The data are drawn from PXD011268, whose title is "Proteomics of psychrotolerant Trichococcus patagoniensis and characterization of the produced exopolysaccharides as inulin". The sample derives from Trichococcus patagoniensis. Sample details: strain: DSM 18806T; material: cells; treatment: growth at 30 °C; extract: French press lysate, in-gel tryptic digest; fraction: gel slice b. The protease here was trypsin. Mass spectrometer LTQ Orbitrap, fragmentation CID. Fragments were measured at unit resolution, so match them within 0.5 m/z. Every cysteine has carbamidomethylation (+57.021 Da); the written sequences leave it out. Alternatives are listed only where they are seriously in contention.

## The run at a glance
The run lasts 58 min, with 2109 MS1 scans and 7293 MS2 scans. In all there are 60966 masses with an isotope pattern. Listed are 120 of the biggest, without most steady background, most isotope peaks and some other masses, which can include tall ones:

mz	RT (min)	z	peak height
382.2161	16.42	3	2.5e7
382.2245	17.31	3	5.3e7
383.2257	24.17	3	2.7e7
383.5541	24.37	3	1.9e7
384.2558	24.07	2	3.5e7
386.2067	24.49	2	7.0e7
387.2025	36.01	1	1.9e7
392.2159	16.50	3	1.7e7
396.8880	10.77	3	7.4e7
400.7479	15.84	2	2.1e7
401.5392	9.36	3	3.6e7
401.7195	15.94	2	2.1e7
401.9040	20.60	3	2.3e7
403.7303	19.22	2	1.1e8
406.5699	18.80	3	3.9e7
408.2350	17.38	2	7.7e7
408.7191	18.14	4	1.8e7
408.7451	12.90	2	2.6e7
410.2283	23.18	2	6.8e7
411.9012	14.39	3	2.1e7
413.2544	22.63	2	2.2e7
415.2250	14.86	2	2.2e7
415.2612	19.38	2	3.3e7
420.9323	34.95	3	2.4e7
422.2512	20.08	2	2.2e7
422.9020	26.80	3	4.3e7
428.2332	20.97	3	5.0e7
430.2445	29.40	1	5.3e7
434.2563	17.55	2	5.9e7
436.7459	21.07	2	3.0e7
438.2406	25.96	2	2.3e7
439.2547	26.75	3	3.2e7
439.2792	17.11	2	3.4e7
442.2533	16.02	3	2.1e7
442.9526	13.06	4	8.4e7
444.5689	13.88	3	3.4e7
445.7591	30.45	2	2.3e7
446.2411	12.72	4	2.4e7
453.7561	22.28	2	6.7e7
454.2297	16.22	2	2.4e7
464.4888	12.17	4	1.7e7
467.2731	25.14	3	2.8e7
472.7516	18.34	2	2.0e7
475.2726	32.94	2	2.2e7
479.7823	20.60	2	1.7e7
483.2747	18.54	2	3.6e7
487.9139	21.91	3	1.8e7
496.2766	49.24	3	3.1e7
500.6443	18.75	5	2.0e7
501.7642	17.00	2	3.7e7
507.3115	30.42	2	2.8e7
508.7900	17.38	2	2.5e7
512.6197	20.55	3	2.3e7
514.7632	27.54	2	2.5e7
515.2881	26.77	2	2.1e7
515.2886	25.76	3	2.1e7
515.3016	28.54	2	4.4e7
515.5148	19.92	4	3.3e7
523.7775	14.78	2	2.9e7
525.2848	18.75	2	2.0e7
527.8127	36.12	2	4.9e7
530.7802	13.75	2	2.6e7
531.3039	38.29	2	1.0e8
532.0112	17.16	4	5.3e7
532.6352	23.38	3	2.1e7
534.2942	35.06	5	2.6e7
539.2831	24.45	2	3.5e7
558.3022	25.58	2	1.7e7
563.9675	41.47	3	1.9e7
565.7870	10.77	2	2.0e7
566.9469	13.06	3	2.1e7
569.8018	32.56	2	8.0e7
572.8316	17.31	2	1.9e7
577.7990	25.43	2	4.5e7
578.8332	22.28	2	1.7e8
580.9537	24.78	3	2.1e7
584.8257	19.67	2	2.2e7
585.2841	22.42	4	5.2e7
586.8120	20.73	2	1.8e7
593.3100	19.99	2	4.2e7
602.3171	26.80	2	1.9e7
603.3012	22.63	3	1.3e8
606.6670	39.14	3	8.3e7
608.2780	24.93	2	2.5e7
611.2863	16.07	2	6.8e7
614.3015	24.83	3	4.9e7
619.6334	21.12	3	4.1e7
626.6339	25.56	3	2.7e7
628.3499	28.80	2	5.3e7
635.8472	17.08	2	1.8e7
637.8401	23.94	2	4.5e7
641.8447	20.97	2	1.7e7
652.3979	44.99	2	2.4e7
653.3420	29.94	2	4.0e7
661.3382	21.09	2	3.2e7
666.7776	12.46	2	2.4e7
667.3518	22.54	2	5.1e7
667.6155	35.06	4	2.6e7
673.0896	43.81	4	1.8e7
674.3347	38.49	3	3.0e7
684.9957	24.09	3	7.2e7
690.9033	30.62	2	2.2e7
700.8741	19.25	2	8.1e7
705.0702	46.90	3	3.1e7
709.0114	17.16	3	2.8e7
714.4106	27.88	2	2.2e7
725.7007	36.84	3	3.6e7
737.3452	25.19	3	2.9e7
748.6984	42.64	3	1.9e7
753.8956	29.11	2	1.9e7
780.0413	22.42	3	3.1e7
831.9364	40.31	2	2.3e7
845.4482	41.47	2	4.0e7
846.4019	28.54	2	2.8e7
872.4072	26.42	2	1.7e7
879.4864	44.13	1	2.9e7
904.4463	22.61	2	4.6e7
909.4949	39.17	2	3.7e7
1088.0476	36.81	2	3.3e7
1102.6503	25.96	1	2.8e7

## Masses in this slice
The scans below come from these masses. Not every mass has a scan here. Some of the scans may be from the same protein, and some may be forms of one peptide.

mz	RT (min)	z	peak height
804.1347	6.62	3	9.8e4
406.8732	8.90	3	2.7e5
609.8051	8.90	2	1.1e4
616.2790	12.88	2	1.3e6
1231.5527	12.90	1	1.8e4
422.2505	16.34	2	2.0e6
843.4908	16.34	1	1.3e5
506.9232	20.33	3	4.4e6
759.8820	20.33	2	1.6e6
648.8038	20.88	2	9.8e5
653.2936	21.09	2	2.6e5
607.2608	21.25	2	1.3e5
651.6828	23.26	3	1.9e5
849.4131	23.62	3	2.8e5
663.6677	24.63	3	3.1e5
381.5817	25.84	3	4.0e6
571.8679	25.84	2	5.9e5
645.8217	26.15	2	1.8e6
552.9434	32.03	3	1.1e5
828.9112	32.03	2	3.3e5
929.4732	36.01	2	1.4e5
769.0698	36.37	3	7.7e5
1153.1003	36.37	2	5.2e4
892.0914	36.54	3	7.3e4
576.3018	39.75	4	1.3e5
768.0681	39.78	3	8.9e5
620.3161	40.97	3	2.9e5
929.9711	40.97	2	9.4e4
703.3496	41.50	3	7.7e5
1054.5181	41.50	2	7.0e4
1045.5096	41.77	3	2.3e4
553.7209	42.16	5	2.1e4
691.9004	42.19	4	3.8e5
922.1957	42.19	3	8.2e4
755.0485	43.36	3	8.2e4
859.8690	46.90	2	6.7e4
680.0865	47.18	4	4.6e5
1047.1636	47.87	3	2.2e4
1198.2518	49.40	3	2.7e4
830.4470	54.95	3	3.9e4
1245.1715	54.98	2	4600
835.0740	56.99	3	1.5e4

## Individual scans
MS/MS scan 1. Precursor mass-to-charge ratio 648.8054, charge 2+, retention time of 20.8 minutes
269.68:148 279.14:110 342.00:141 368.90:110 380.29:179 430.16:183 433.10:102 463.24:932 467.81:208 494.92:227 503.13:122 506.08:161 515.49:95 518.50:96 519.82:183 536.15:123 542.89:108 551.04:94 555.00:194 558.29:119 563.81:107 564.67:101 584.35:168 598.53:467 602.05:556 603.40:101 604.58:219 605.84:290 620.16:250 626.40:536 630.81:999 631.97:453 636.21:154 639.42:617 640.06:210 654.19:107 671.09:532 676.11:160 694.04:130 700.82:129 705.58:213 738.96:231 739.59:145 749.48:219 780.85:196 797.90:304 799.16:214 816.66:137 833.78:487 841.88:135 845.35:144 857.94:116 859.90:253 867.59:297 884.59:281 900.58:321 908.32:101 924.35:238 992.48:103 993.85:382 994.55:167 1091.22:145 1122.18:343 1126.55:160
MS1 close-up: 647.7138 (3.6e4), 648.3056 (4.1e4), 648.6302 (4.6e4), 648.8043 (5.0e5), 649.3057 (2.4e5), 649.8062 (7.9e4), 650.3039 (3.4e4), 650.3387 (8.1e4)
Fragment assignments:
463.24	y3
626.40	y4
924.35	y7
1126.55	y9
563.81	y9++
430.16	b5
558.29	b6
671.09	b7
1122.18	b10
654.19	b7-NH3
639.42	parent-H2O++
Plausible peptides: {"GLDSGQLYCQR": "99%"}
From: Uncharacterized protein (C8U37_10199, A0A2T5IR23)

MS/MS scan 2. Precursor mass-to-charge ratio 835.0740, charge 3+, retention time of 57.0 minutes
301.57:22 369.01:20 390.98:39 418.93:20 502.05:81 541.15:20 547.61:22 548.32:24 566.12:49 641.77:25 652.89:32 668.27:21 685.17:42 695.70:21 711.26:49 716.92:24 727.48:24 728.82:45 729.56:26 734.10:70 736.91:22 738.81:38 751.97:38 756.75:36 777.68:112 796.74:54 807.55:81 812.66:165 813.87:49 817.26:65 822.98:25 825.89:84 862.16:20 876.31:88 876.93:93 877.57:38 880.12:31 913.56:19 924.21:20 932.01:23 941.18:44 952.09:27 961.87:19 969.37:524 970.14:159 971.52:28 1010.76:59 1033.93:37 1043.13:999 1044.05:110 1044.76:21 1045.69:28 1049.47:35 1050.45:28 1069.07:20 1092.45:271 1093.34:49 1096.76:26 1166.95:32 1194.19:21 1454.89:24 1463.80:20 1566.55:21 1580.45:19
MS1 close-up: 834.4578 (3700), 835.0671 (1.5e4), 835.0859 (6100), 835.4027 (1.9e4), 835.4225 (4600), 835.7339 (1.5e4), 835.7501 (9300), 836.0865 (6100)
Fragment assignments:
727.48	y12++
812.66	y14++
876.93	y16++
941.18	y17++
969.37	y18++
1043.13	y19++
1092.45	y20++
777.68	y21+++
566.12	b5
825.89	b16++
Plausible peptides: {"N(deam)GFVM(ox)GEGAGILMLENLDHALER": "95%"}
From: 3-oxoacyl-[acyl-carrier-protein] synthase 2 (C8U37_10974, A0A2T5IKG9)

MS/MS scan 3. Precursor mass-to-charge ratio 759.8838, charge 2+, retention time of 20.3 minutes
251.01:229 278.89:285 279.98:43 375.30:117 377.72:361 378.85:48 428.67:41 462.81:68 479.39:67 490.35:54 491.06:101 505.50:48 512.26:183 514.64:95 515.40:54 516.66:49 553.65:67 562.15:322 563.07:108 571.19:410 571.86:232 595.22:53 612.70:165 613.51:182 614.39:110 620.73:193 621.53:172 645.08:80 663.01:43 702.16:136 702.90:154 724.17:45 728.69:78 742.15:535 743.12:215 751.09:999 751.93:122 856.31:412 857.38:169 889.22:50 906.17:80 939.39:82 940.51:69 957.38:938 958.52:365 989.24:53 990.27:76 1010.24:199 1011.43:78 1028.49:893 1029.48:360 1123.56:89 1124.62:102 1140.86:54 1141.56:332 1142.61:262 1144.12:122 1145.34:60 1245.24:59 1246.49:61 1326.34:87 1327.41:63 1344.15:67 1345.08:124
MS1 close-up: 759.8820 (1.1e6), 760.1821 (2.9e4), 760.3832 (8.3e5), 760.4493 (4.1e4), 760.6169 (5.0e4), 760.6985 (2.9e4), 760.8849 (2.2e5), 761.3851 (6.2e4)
Fragment assignments:
375.30	y3
512.26	y4
742.15	y6
856.31	y7
428.67	y7++
957.38	y8
479.39	y8++
1028.49	y9
514.64	y9++
1141.56	y10
571.19	y10++
620.73	y11++
702.16	y12++
278.89	b2
491.06	b4
562.15	b5
906.17	b8
595.22	y5-H2O
724.17	y6-H2O
939.39	y8-H2O
1123.56	y10-H2O
645.08	b6-H2O
889.22	b8-NH3
989.24	b9-H2O
990.27	b9-NH3
251.01	a2
751.09	parent-H2O++
563.07	b5 isotope
743.12	y6 isotope
857.38	y7 isotope
958.52	y8 isotope
1029.48	y9 isotope
1142.61	y10 isotope
Plausible peptides: {"DYVLATNETHTVR": "99%"}
From: GDP-mannose 4,6-dehydratase (gmd, A0A2T5IQ36)

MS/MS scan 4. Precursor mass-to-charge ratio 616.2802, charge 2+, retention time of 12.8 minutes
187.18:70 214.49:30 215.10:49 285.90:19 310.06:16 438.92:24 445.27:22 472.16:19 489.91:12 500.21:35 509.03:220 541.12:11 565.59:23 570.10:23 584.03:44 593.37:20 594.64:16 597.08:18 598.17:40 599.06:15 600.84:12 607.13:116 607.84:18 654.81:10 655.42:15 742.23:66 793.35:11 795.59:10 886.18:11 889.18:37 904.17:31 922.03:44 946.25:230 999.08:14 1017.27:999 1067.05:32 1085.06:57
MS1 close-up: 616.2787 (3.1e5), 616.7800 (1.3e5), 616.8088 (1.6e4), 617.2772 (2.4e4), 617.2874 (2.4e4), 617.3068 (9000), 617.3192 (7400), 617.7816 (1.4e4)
Fragment assignments:
310.06	y2
438.92	y3
742.23	y6
889.18	y7
445.27	y7++
946.25	y8
1017.27	y9
509.03	y9++
565.59	y10++
215.10	b2
922.03	b9
1085.06	b10
500.21	y9-H2O++
904.17	b9-H2O
187.18	a2
607.13	parent-H2O++
Plausible peptides: {"TIAGM(ox)SSEEYK": "99%"}
From: GDP-mannose 4,6-dehydratase (gmd, A0A2T5IQ36)

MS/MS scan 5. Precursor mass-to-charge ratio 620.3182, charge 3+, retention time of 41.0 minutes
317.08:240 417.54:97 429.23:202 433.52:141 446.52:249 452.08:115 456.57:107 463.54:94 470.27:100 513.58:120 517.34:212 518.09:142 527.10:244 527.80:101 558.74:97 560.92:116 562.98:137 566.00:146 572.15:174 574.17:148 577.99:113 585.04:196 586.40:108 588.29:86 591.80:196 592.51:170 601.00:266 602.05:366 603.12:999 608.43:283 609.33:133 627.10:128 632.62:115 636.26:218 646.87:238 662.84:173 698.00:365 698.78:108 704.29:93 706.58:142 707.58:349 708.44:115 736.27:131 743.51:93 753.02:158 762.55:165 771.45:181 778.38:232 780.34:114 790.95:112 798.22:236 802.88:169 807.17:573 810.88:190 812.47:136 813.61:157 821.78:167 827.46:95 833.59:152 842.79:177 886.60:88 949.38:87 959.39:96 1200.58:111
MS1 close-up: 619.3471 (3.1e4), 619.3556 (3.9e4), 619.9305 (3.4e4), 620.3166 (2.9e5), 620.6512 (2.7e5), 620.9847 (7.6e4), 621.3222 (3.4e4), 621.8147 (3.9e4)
Fragment assignments:
317.08	y3
517.34	y5
588.29	y6
602.05	y12++
1200.58	b11
601.00	b11++
636.26	b12++
707.58	b14++
807.17	b16++
842.79	b17++
429.23	y4-NH3
527.10	b5 or b10++
Plausible peptides: {"AQTPEEVQGLFAAAEAAR": "90%"}
From: PTS system D-fructose-specific IIA component (F1P-forming) (Frc family) /PTS system D-fructose-specific IIB component (F1P-forming) (Frc family) /PTS system D-fructose-specific IIC component (F1P-f... (C8U37_1321, A0A2T5I8B6)

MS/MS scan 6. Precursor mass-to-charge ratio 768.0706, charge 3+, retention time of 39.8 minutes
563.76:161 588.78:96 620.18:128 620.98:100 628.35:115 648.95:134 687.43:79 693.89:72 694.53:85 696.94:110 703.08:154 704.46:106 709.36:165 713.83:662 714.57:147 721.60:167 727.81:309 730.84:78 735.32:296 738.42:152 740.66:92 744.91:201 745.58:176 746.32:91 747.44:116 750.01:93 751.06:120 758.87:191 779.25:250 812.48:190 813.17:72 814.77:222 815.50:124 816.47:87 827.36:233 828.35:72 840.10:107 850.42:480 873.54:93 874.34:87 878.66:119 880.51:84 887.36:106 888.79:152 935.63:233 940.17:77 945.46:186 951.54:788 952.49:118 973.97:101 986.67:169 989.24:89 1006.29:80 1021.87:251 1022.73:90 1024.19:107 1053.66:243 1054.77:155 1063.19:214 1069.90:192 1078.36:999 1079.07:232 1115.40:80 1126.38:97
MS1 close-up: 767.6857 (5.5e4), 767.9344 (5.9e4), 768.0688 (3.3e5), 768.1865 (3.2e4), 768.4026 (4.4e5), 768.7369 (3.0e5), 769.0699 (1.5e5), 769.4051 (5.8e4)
Fragment assignments:
1006.29	y10
588.78	y12++
738.42	y15++
1024.19	y20++
827.36	b7
1126.38	b10
620.18	b11++
648.95	b12++
814.77	b15++
850.42	b16++
986.67	b19++
1021.87	b20++
1078.36	b21++
828.35	b7 isotope
Plausible peptides: {"RVPPMFVPMAIGNM(ox)AAGNTAIK": "98%"}
From: 3-oxoacyl-[acyl-carrier-protein] synthase 2 (C8U37_10974, A0A2T5IKG9)

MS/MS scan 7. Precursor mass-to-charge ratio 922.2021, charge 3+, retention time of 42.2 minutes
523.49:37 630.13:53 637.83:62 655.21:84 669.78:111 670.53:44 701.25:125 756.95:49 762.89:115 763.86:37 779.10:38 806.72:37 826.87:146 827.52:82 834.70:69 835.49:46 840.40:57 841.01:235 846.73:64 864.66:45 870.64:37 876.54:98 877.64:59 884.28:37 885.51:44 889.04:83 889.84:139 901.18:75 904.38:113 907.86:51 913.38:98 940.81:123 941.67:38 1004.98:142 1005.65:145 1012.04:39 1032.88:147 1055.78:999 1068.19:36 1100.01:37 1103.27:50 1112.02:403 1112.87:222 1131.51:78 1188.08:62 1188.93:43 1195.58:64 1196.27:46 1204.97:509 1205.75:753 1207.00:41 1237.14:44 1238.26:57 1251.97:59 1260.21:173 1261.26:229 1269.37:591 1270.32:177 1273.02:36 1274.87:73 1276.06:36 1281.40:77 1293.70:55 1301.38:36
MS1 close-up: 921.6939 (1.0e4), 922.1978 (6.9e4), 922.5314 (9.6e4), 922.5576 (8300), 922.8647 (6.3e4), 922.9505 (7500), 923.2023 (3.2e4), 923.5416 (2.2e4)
Fragment assignments:
701.25	y7
669.78	y13++
762.89	y15++
826.87	y16++
876.54	y17++
940.81	y18++
1004.98	y19++
1055.78	y20++
1112.02	y21++
1204.97	y22++
1269.37	y23++
655.21	b5
885.51	b7
1032.88	b18++
1131.51	b20++
1188.08	b21++
1260.21	y23-H2O++
Plausible peptides: {"VKQWLTEQVQSVGLRPVDVVLVSGK": "99%"}
From: Uncharacterized protein (C8U37_10199, A0A2T5IR23)

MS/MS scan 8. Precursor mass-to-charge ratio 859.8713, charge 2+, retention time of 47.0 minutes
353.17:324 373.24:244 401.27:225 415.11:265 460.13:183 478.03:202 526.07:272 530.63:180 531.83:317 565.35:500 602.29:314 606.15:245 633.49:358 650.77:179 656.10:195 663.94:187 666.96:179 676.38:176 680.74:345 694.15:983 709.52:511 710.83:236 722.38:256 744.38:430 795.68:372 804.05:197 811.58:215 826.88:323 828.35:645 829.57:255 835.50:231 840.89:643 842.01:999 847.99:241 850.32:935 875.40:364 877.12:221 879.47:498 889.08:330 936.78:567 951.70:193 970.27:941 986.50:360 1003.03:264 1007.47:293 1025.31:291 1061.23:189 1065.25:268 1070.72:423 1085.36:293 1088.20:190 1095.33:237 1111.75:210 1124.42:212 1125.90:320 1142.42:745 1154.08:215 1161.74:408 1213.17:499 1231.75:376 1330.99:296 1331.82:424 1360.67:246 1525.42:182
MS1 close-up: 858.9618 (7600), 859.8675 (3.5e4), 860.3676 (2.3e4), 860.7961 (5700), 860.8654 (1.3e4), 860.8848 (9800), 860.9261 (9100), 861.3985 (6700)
Fragment assignments:
694.15	y5
970.27	y7
1085.36	y8
1142.42	y9
680.74	y11++
709.52	y12++
1025.31	b9
1124.42	y9-H2O
478.03	a4
606.15	a6
Plausible peptides: {"DWGFAGDYIEGM(ox)WR": "99%"}
From: GDP-mannose 4,6-dehydratase (gmd, A0A2T5IQ36)

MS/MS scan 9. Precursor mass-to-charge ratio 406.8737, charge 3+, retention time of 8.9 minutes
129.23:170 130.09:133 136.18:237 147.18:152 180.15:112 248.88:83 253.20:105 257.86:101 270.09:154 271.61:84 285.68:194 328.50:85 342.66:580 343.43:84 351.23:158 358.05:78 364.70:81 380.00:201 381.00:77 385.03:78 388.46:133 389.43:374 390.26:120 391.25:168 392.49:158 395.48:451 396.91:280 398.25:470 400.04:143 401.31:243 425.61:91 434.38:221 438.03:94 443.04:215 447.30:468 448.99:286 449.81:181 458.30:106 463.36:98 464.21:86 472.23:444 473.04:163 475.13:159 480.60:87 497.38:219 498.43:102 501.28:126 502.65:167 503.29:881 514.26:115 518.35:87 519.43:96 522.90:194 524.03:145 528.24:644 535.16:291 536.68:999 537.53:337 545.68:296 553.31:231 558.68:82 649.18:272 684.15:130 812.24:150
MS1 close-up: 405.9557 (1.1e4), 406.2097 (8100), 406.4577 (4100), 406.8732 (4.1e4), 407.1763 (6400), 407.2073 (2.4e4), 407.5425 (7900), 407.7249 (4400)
Fragment assignments:
147.18	y1
535.16	y4
649.18	y5
475.13	y7++
270.09	b2
285.68	b4++
342.66	b5++
472.23	b7++
536.68	b8++
253.20	b2-NH3
812.24	y6 or b6
136.18	immonium Y
Plausible peptides: {"LRHYNQMEK": "99%"}
From: Uncharacterized protein (C8U37_10199, A0A2T5IR23)

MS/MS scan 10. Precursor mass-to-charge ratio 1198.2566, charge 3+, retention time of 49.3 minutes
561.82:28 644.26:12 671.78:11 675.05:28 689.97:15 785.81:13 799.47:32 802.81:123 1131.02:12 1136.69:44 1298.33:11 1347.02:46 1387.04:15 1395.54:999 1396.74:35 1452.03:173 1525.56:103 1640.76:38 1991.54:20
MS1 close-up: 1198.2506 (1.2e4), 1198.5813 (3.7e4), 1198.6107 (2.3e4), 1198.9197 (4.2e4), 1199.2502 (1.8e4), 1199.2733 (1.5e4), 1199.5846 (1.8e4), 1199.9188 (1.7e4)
Fragment assignments:
799.47	y7
1347.02	y24++
1395.54	y25++
1452.03	y26++
1525.56	y27++
1640.76	y29++
1136.69	b21-H2O++
Plausible peptides: {"AIQDDFLPPTIGFQVADEGCDLDYIPNVGREK": "60%", "other": "40%"}
From: 3-oxoacyl-[acyl-carrier-protein] synthase 2 (C8U37_10974, A0A2T5IKG9), if the peptide is right

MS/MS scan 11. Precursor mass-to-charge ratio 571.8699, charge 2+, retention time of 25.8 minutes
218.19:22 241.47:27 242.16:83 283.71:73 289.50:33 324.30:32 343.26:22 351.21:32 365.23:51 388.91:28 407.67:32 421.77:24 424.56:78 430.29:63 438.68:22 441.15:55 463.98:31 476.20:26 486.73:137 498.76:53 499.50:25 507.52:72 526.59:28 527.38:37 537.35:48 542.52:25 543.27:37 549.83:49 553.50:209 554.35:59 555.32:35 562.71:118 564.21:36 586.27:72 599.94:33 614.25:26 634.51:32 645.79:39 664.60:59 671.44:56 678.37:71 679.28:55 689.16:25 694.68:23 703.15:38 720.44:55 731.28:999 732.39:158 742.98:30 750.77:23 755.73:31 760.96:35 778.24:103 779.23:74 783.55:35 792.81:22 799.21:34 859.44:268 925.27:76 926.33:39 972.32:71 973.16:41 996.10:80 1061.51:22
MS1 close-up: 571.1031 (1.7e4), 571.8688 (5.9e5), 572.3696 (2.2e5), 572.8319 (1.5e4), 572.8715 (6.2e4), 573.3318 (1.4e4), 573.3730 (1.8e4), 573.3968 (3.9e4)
Fragment assignments:
463.98	y4
731.28	y7
859.44	y8
972.32	y9
486.73	y9++
778.24	b8
925.27	b9
562.71	parent-H2O++
732.39	y7 isotope
926.33	b9 isotope
973.16	y9 isotope
Plausible peptides: {"AVIKPAVVFAK": "99%"}
From: PTS system D-fructose-specific IIA component (F1P-forming) (Frc family) /PTS system D-fructose-specific IIB component (F1P-forming) (Frc family) /PTS system D-fructose-specific IIC component (F1P-f... (C8U37_1321, A0A2T5I8B6)

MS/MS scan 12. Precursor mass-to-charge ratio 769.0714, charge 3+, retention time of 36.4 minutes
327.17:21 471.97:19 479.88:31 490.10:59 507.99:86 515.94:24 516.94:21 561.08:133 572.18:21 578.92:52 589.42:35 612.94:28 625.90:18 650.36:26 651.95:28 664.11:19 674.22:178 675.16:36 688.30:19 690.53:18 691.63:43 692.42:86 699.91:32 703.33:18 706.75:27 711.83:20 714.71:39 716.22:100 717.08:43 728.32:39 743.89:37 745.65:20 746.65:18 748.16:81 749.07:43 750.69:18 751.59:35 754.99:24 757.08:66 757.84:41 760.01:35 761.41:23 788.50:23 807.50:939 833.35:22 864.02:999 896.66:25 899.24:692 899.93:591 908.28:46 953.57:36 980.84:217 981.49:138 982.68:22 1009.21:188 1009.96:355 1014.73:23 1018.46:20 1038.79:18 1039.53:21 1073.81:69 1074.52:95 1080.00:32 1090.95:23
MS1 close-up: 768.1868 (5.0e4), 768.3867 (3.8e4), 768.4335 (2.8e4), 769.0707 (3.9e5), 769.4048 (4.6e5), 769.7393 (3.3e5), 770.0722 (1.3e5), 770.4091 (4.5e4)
Fragment assignments:
807.50	y15++
864.02	y16++
899.24	y17++
980.84	y18++
1009.96	y19++
1074.52	y20++
716.22	y20+++
507.99	b5
692.42	b7
1080.00	b21++
490.10	b5-H2O
561.08	b6-H2O
674.22	b7-H2O
675.16	b7-H2O isotope
Plausible peptides: {"GTEGYAISPETAGNKVDLELLK": "90%"}
From: Putative peptidoglycan binding protein (C8U37_11755, A0A2T5IF40)

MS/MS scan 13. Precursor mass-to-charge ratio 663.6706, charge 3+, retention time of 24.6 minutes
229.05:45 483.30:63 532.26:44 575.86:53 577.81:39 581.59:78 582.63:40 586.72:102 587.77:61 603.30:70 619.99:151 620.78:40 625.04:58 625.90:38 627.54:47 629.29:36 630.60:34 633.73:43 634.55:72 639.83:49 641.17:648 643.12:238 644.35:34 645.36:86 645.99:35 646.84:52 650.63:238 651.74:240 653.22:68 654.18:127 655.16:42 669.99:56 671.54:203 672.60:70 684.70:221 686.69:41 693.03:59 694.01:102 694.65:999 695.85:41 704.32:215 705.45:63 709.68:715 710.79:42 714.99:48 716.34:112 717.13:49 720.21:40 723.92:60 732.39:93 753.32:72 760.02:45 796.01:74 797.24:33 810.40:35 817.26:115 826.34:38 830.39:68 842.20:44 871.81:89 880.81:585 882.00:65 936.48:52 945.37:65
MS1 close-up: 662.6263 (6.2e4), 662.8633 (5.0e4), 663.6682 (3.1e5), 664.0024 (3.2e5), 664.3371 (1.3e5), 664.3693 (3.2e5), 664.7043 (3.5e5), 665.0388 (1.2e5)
Fragment assignments:
532.26	y4
603.30	y5
704.32	y6
817.26	y7
830.39	y16++
880.81	y17++
229.05	b2
586.72	b12++
643.12	b13++
694.01	b14++
705.45	y6 isotope
Plausible peptides: {"VETNGSDGVKNALTADEIR": "99%"}
From: PTS system D-fructose-specific IIA component (F1P-forming) (Frc family) /PTS system D-fructose-specific IIB component (F1P-forming) (Frc family) /PTS system D-fructose-specific IIC component (F1P-f... (C8U37_1321, A0A2T5I8B6)

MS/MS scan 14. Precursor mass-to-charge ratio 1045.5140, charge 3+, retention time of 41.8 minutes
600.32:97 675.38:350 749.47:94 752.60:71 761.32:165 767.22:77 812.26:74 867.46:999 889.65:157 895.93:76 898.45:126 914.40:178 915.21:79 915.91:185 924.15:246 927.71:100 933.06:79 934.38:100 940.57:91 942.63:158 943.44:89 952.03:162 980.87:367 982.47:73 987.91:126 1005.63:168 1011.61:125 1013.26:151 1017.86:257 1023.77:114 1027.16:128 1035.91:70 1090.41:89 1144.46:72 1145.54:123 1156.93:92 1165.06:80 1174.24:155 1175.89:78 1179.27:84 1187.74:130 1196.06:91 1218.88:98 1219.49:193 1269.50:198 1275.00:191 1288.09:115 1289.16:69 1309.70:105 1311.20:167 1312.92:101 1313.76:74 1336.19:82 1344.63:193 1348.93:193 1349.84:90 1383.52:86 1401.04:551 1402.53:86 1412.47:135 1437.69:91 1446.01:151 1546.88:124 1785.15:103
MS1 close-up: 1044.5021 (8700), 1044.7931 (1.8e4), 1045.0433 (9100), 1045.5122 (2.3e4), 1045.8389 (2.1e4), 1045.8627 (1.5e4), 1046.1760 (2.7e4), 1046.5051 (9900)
Fragment assignments:
675.38	y11++
761.32	y13++
867.46	y15++
924.15	y16++
980.87	y18++
1175.89	y21++
1219.49	y22++
1269.50	y23++
1312.92	y24++
1348.93	y25++
1412.47	y26++
1027.16	b9
1174.24	b10
1005.63	b19++
1446.01	b26++
1402.53	y12-H2O
767.22	b7-H2O
1383.52	b13-H2O
Plausible peptides: {"FYQASTSELFGGLPDTAPQSERTPFYPK": "99%"}
From: GDP-mannose 4,6-dehydratase (gmd, A0A2T5IQ36)

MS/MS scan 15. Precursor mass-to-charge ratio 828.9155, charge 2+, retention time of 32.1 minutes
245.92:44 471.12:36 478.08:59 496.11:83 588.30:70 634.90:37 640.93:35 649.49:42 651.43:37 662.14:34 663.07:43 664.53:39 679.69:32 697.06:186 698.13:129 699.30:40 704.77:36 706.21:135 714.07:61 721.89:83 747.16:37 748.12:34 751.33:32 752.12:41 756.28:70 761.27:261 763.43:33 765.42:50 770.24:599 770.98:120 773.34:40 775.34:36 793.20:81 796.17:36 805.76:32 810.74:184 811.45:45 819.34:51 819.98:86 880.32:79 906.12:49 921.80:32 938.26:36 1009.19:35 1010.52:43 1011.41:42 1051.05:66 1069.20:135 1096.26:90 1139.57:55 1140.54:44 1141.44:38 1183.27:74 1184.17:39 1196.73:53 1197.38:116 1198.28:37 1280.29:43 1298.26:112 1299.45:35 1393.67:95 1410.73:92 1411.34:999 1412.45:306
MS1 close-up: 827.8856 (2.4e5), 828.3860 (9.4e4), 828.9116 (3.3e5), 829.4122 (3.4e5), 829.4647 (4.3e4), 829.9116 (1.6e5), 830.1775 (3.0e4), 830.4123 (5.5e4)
Fragment assignments:
245.92	y2
588.30	y5
751.33	y6
880.32	y7
1009.19	y8
1096.26	y9
1183.27	y10
721.89	y13++
906.12	b9
1069.20	b10
1197.38	b11
1298.26	b12
1411.34	b13
706.21	b13++
770.24	b14++
496.11	y8-H2O++
1051.05	b10-H2O
1280.29	b12-H2O
761.27	b14-H2O++
819.98	parent-H2O++
1184.17	y10 isotope
1198.28	b11 isotope
1299.45	b12 isotope
1412.45	b13 isotope
Plausible peptides: {"TIAGMSSEEYKTIQV": "99%"}
From: GDP-mannose 4,6-dehydratase (gmd, A0A2T5IQ36)

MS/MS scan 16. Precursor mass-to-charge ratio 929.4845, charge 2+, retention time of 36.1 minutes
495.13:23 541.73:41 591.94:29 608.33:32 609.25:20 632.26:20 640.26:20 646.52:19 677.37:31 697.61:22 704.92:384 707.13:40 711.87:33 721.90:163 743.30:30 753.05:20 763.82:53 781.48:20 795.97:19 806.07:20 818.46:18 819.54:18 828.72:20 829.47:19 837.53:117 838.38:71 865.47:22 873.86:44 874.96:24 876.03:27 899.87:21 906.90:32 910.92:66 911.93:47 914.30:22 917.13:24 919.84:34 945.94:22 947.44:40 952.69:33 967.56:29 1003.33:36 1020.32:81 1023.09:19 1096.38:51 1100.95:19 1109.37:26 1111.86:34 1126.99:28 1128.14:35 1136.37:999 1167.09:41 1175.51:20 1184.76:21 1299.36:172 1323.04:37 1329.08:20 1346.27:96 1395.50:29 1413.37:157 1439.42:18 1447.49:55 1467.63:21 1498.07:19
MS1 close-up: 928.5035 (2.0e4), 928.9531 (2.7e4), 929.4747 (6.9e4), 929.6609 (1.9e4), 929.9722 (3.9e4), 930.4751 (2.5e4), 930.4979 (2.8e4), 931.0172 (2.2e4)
Fragment assignments:
1136.37	y11
1299.36	y12
1413.37	y13
707.13	y13++
763.82	y14++
837.53	y15++
721.90	b6
1020.32	b9
1346.27	b13
1447.49	b14
495.13	y4-NH3
1395.50	y13-H2O
704.92	b6-NH3
1003.33	b9-NH3
Plausible peptides: {"ALFLNYPSNPTGATYTK": "90%"}
From: Aminotransferase (C8U37_11723, A0A2T5IF34)

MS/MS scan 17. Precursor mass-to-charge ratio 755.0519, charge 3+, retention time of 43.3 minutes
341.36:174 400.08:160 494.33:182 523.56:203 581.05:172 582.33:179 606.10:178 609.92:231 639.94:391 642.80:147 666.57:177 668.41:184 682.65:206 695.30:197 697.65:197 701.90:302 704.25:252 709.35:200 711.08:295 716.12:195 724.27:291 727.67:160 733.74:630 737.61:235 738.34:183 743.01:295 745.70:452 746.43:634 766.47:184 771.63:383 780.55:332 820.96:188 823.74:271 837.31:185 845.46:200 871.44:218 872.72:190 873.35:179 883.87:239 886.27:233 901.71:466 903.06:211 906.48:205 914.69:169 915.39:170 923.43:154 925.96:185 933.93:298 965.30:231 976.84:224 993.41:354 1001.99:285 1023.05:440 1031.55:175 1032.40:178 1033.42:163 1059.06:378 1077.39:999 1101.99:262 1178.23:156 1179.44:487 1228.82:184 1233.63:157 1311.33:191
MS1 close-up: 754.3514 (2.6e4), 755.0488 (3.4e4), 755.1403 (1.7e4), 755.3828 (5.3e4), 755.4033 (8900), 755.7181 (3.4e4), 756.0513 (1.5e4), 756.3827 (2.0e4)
Fragment assignments:
666.57	y13++
724.27	y14++
780.55	y15++
1001.99	y19++
704.25	b6
709.35	b13++
766.47	b14++
Plausible peptides: {"FLPNTMLDGIDISNDTVAQAK": "90%"}
From: Putative peptidoglycan binding protein (C8U37_11755, A0A2T5IF40)

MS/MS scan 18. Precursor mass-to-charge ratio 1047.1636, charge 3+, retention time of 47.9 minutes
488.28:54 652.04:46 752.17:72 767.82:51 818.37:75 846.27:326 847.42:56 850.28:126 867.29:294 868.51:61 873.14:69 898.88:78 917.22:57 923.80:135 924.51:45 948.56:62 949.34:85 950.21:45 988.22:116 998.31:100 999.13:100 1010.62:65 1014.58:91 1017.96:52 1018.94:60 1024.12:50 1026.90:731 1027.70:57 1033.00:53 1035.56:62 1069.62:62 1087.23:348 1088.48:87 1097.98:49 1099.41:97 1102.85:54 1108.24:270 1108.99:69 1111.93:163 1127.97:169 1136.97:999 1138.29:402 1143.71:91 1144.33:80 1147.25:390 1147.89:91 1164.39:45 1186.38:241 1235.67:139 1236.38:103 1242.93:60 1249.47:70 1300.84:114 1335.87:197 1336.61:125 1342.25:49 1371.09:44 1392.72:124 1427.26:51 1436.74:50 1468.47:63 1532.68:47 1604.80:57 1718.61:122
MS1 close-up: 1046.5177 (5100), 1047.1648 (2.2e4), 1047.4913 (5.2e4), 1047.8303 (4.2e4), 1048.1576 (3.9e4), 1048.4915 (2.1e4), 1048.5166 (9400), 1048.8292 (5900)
Fragment assignments:
846.27	y10
917.22	y11
949.34	y19++
998.31	y20++
1026.90	y21++
1108.24	y22++
1136.97	y23++
1186.38	y24++
1235.67	y25++
1300.84	y26++
1335.87	y27++
1392.72	y28++
867.29	b9
924.51	b10
1087.23	b11
1144.33	b12
1111.93	b21++
1147.25	b22++
1468.47	b30++
1017.96	y21-H2O++
1099.41	y22-H2O++
1127.97	y23-H2O++
1532.68	y31-H2O++
850.28	b9-NH3
1102.85	b21-H2O++
1138.29	b22-H2O++
847.42	y10 isotope
Plausible peptides: {"GANILAEVVGYGVTCDAYHMTAPSADGSGAGK": "90%"}
From: 3-oxoacyl-[acyl-carrier-protein] synthase 2 (C8U37_10974, A0A2T5IKG9)

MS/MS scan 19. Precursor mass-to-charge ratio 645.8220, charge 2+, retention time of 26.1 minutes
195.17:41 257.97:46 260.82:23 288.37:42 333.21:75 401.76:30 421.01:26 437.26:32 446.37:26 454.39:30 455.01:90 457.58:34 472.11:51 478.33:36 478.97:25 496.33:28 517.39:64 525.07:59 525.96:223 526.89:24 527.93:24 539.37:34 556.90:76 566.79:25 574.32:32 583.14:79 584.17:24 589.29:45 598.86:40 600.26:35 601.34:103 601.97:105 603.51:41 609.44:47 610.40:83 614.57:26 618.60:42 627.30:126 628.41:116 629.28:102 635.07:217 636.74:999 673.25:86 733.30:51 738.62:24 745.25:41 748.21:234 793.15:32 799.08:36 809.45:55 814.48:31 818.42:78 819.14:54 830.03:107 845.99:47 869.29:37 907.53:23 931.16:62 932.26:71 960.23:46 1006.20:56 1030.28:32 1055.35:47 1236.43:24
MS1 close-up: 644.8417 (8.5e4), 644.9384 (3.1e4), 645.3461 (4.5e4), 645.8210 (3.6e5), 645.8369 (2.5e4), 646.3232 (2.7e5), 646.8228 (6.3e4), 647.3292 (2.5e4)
Fragment assignments:
635.07	y6
748.21	y7
819.14	y8
932.26	y9
257.97	b2
472.11	b4
455.01	b4-NH3
525.07	b5-H2O
525.96	b5-NH3
1055.35	b10-H2O
636.74	parent-H2O++
526.89	b5-NH3 isotope
Plausible peptides: {"QETLALGNMDAK": "99%"}
From: GDP-mannose 4,6-dehydratase (gmd, A0A2T5IQ36)

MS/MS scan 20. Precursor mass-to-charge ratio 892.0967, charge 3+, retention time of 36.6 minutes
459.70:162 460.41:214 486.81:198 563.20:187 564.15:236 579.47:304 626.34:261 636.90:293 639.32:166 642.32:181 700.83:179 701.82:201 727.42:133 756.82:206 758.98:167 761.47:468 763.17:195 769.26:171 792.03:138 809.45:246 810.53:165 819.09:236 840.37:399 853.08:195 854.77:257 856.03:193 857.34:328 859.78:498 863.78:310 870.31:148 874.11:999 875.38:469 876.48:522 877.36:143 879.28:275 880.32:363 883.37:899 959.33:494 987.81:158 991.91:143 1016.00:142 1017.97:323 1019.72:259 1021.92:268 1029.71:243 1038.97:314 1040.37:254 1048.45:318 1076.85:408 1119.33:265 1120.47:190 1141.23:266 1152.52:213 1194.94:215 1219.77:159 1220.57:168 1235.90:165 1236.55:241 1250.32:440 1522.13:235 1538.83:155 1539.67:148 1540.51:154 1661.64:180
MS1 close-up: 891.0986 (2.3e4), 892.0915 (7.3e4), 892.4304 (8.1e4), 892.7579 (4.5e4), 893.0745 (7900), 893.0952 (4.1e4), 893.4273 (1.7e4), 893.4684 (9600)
Fragment assignments:
579.47	y5
1152.52	y11
1235.90	y24++
1220.57	b12
991.91	b20++
1048.45	b21++
1076.85	b22++
1250.32	b25++
Plausible peptides: {"FGAKGPSM(ox)DIVTACASATNSIGEAFR": "90%"}
From: 3-oxoacyl-[acyl-carrier-protein] synthase 2 (C8U37_10974, A0A2T5IKG9)

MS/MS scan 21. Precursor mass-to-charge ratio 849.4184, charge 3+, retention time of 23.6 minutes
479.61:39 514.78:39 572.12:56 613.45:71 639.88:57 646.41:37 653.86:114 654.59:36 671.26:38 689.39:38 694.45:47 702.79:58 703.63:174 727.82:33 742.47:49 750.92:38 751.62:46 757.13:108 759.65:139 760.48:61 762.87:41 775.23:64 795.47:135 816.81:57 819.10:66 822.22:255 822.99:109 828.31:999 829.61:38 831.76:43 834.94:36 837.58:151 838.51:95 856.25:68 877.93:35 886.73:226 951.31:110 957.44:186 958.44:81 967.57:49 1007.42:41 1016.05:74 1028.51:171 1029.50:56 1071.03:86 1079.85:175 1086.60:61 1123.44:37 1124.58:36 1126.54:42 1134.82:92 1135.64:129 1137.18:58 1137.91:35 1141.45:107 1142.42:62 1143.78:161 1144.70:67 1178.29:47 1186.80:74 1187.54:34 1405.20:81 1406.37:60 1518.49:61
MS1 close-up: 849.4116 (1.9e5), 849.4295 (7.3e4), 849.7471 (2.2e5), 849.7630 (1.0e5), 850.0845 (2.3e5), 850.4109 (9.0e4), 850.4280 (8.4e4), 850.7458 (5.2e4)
Compared with scan 3, the neutral mass is about 1027.48 Da heavier. The peaks in common include that scan's y6, y8 and y10.
Fragment assignments:
613.45	y5
742.47	y6
957.44	y8
1141.45	y10
886.73	y15++
951.31	y16++
1079.85	y18++
1143.78	y19++
646.41	b5
775.23	b6
653.86	b10++
703.63	b11++
795.47	b13++
967.57	b16++
1086.60	b18++
1137.18	b19++
1186.80	b20++
1134.82	y19-H2O++
1126.54	b9-NH3
759.65	y13++ or b12++
1028.51	y9 or b8
958.44	y8 isotope
1142.42	y10 isotope
Plausible peptides: {"M(ox)LQQEEPRDYVLATNETHTVR": "99%"}
From: GDP-mannose 4,6-dehydratase (gmd, A0A2T5IQ36)

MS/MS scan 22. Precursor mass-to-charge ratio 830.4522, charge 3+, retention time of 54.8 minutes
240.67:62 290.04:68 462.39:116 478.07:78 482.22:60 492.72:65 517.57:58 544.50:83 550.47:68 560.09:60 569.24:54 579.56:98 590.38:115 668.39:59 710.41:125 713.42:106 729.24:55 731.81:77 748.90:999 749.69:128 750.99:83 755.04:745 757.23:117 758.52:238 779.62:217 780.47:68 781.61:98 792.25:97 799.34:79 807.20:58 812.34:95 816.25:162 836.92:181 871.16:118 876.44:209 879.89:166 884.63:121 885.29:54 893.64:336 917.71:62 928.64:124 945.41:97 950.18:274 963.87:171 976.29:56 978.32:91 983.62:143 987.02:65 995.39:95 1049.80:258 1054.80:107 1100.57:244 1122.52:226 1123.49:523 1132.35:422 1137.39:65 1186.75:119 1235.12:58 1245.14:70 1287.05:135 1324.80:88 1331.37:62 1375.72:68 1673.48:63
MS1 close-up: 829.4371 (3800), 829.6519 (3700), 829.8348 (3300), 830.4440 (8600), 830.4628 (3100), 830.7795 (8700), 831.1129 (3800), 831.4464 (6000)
Fragment assignments:
290.04	y2
462.39	y4
590.38	y5
816.25	y7
917.71	y16++
1132.35	y21++
482.22	b5
569.24	b6
757.23	b8
1324.80	b13
893.64	b17++
1100.57	b21++
799.34	y7-NH3
1375.72	y12-NH3
1123.49	y21-H2O++ or y21-NH3++
Plausible peptides: {"LIPASSSTQIVLNAYDLLQATDR": "99%"}
From: Beta sliding clamp (C8U37_11353, A0A2T5IIJ4)

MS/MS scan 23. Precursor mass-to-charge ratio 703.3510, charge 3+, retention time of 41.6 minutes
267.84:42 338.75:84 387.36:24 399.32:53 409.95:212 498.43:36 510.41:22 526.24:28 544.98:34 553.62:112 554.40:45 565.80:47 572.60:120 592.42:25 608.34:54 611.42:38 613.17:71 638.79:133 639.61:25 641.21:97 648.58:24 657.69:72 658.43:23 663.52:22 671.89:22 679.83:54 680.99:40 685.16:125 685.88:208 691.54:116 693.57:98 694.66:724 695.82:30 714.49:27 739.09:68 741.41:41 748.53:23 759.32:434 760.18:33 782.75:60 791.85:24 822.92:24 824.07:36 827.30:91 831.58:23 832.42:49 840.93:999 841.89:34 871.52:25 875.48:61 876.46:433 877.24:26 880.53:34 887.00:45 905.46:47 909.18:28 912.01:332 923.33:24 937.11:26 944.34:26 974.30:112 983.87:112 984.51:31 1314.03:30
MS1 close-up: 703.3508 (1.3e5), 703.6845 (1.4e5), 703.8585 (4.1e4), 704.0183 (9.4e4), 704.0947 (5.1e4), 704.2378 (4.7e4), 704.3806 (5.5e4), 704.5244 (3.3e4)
Fragment assignments:
526.24	y4
613.17	y5
553.62	y9++
638.79	y11++
759.32	y13++
840.93	y14++
876.46	y15++
912.01	y16++
832.42	b8
748.53	b14++
791.85	b15++
984.51	b10-H2O
Plausible peptides: {"EGVAAYLQGLSDKYSTYSR": "99%"}
From: Putative peptidoglycan binding protein (C8U37_11755, A0A2T5IF40)

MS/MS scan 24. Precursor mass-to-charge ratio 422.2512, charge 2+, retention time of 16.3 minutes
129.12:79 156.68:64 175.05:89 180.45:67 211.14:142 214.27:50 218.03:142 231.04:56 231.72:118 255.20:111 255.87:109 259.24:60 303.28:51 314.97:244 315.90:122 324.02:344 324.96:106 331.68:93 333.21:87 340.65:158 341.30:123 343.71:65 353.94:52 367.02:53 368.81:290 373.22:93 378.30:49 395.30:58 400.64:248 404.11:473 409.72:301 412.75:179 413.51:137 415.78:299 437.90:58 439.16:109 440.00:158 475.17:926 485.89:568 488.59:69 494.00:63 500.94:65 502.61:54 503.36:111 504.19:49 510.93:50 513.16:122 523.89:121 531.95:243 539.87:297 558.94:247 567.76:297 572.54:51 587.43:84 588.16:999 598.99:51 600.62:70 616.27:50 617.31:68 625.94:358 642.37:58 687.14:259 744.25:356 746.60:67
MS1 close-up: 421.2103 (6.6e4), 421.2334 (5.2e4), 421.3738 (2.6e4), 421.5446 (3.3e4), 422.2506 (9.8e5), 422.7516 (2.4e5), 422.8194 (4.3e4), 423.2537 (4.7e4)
Fragment assignments:
218.03	y2
333.21	y3
404.11	y4
475.17	y5
588.16	y6
687.14	y7
744.25	y8
255.87	b3
440.00	b5
314.97	y3-H2O
Plausible peptides: {"VGVLAADAK": "99%"}
From: Aminotransferase (C8U37_11723, A0A2T5IF34)

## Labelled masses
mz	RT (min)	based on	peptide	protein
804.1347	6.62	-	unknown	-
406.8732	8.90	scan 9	LRHYNQMEK	Uncharacterized protein (A0A2T5IR23)
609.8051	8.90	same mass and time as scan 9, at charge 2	LRHYNQMEK	Uncharacterized protein (A0A2T5IR23)
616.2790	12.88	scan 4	TIAGM(ox)SSEEYK	gmd
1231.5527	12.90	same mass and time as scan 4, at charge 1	TIAGM(ox)SSEEYK	gmd
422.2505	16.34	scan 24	VGVLAADAK	Aminotransferase (A0A2T5IF34)
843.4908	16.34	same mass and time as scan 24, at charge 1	VGVLAADAK	Aminotransferase (A0A2T5IF34)
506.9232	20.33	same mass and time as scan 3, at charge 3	DYVLATNETHTVR	gmd
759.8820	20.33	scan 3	DYVLATNETHTVR	gmd
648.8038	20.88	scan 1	GLDSGQLYCQR	Uncharacterized protein (A0A2T5IR23)
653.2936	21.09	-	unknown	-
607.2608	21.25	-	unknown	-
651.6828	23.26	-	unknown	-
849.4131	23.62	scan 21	M(ox)LQQEEPRDYVLATNETHTVR	gmd
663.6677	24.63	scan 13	VETNGSDGVKNALTADEIR	PTS system D-fructose-specific IIA component (F1P-forming) (Frc family) /PTS system D-fructose-specific IIB component (F1P-forming) (Frc family) /PTS system D-fructose-specific IIC component (F1P-f... (A0A2T5I8B6)
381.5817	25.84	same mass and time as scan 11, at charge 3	AVIKPAVVFAK	PTS system D-fructose-specific IIA component (F1P-forming) (Frc family) /PTS system D-fructose-specific IIB component (F1P-forming) (Frc family) /PTS system D-fructose-specific IIC component (F1P-f... (A0A2T5I8B6)
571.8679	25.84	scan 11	AVIKPAVVFAK	PTS system D-fructose-specific IIA component (F1P-forming) (Frc family) /PTS system D-fructose-specific IIB component (F1P-forming) (Frc family) /PTS system D-fructose-specific IIC component (F1P-f... (A0A2T5I8B6)
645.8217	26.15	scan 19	QETLALGNMDAK	gmd
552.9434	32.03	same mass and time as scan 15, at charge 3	TIAGMSSEEYKTIQV	gmd
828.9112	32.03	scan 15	TIAGMSSEEYKTIQV	gmd
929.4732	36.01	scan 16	ALFLNYPSNPTGATYTK	Aminotransferase (A0A2T5IF34)
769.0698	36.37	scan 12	GTEGYAISPETAGNKVDLELLK	Putative peptidoglycan binding protein (A0A2T5IF40)
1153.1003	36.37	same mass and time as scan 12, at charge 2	GTEGYAISPETAGNKVDLELLK	Putative peptidoglycan binding protein (A0A2T5IF40)
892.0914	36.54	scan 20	FGAKGPSM(ox)DIVTACASATNSIGEAFR	3-oxoacyl-[acyl-carrier-protein] synthase 2 (A0A2T5IKG9)
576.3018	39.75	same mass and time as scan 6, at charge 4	RVPPMFVPMAIGNM(ox)AAGNTAIK	3-oxoacyl-[acyl-carrier-protein] synthase 2 (A0A2T5IKG9)
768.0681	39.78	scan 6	RVPPMFVPMAIGNM(ox)AAGNTAIK	3-oxoacyl-[acyl-carrier-protein] synthase 2 (A0A2T5IKG9)
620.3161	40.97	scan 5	AQTPEEVQGLFAAAEAAR	PTS system D-fructose-specific IIA component (F1P-forming) (Frc family) /PTS system D-fructose-specific IIB component (F1P-forming) (Frc family) /PTS system D-fructose-specific IIC component (F1P-f... (A0A2T5I8B6)
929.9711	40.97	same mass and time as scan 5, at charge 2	AQTPEEVQGLFAAAEAAR	PTS system D-fructose-specific IIA component (F1P-forming) (Frc family) /PTS system D-fructose-specific IIB component (F1P-forming) (Frc family) /PTS system D-fructose-specific IIC component (F1P-f... (A0A2T5I8B6)
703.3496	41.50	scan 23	EGVAAYLQGLSDKYSTYSR	Putative peptidoglycan binding protein (A0A2T5IF40)
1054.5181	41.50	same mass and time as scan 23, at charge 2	EGVAAYLQGLSDKYSTYSR	Putative peptidoglycan binding protein (A0A2T5IF40)
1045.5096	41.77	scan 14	FYQASTSELFGGLPDTAPQSERTPFYPK	gmd
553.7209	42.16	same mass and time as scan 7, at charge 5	VKQWLTEQVQSVGLRPVDVVLVSGK	Uncharacterized protein (A0A2T5IR23)
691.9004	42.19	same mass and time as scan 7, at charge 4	VKQWLTEQVQSVGLRPVDVVLVSGK	Uncharacterized protein (A0A2T5IR23)
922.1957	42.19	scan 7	VKQWLTEQVQSVGLRPVDVVLVSGK	Uncharacterized protein (A0A2T5IR23)
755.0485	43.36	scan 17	FLPNTMLDGIDISNDTVAQAK	Putative peptidoglycan binding protein (A0A2T5IF40)
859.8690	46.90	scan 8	DWGFAGDYIEGM(ox)WR	gmd
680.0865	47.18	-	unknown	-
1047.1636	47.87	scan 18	GANILAEVVGYGVTCDAYHMTAPSADGSGAGK	3-oxoacyl-[acyl-carrier-protein] synthase 2 (A0A2T5IKG9)
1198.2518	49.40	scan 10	AIQDDFLPPTIGFQVADEGCDLDYIPNVGREK (uncertain)	3-oxoacyl-[acyl-carrier-protein] synthase 2 (A0A2T5IKG9), if the peptide is right
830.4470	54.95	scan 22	LIPASSSTQIVLNAYDLLQATDR	Beta sliding clamp (A0A2T5IIJ4)
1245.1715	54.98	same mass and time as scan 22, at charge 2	LIPASSSTQIVLNAYDLLQATDR	Beta sliding clamp (A0A2T5IIJ4)
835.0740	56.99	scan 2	N(deam)GFVM(ox)GEGAGILMLENLDHALER	3-oxoacyl-[acyl-carrier-protein] synthase 2 (A0A2T5IKG9)

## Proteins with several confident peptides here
- Scans 1, 7 and 9: 3 peptides of Uncharacterized protein (C8U37_10199, A0A2T5IR23). These scans cover residues 38-48, 52-60 and 127-151 of its 375 residues.
- Scans 2, 6, 18 and 20: 4 peptides of 3-oxoacyl-[acyl-carrier-protein] synthase 2 (C8U37_10974, A0A2T5IKG9). These scans cover residues 127-174 and 225-279 of its 411 residues. Scan 10 may belong here too.
- Scans 3, 4, 8, 14, 15, 19 and 21: 7 peptides of GDP-mannose 4,6-dehydratase (gmd, A0A2T5IQ36). These scans cover residues 125-152, 211-222, 224-258 and 341-355 of its 355 residues.
- Scans 5, 11 and 13: 3 peptides of PTS system D-fructose-specific IIA component (F1P-forming) (Frc family) /PTS system D-fructose-specific IIB component (F1P-forming) (Frc family) /PTS system D-fructose-specific IIC component (F1P-f... (C8U37_1321, A0A2T5I8B6). These scans cover residues 72-82, 136-153 and 211-229 of its 633 residues.
- Scans 12, 17 and 23: 3 peptides of Putative peptidoglycan binding protein (C8U37_11755, A0A2T5IF40). These scans cover residues 31-51, 151-172 and 252-270 of its 458 residues.
- Scans 16 and 24: 2 peptides of Aminotransferase (C8U37_11723, A0A2T5IF34). These scans cover residues 166-182 and 242-250 of its 385 residues.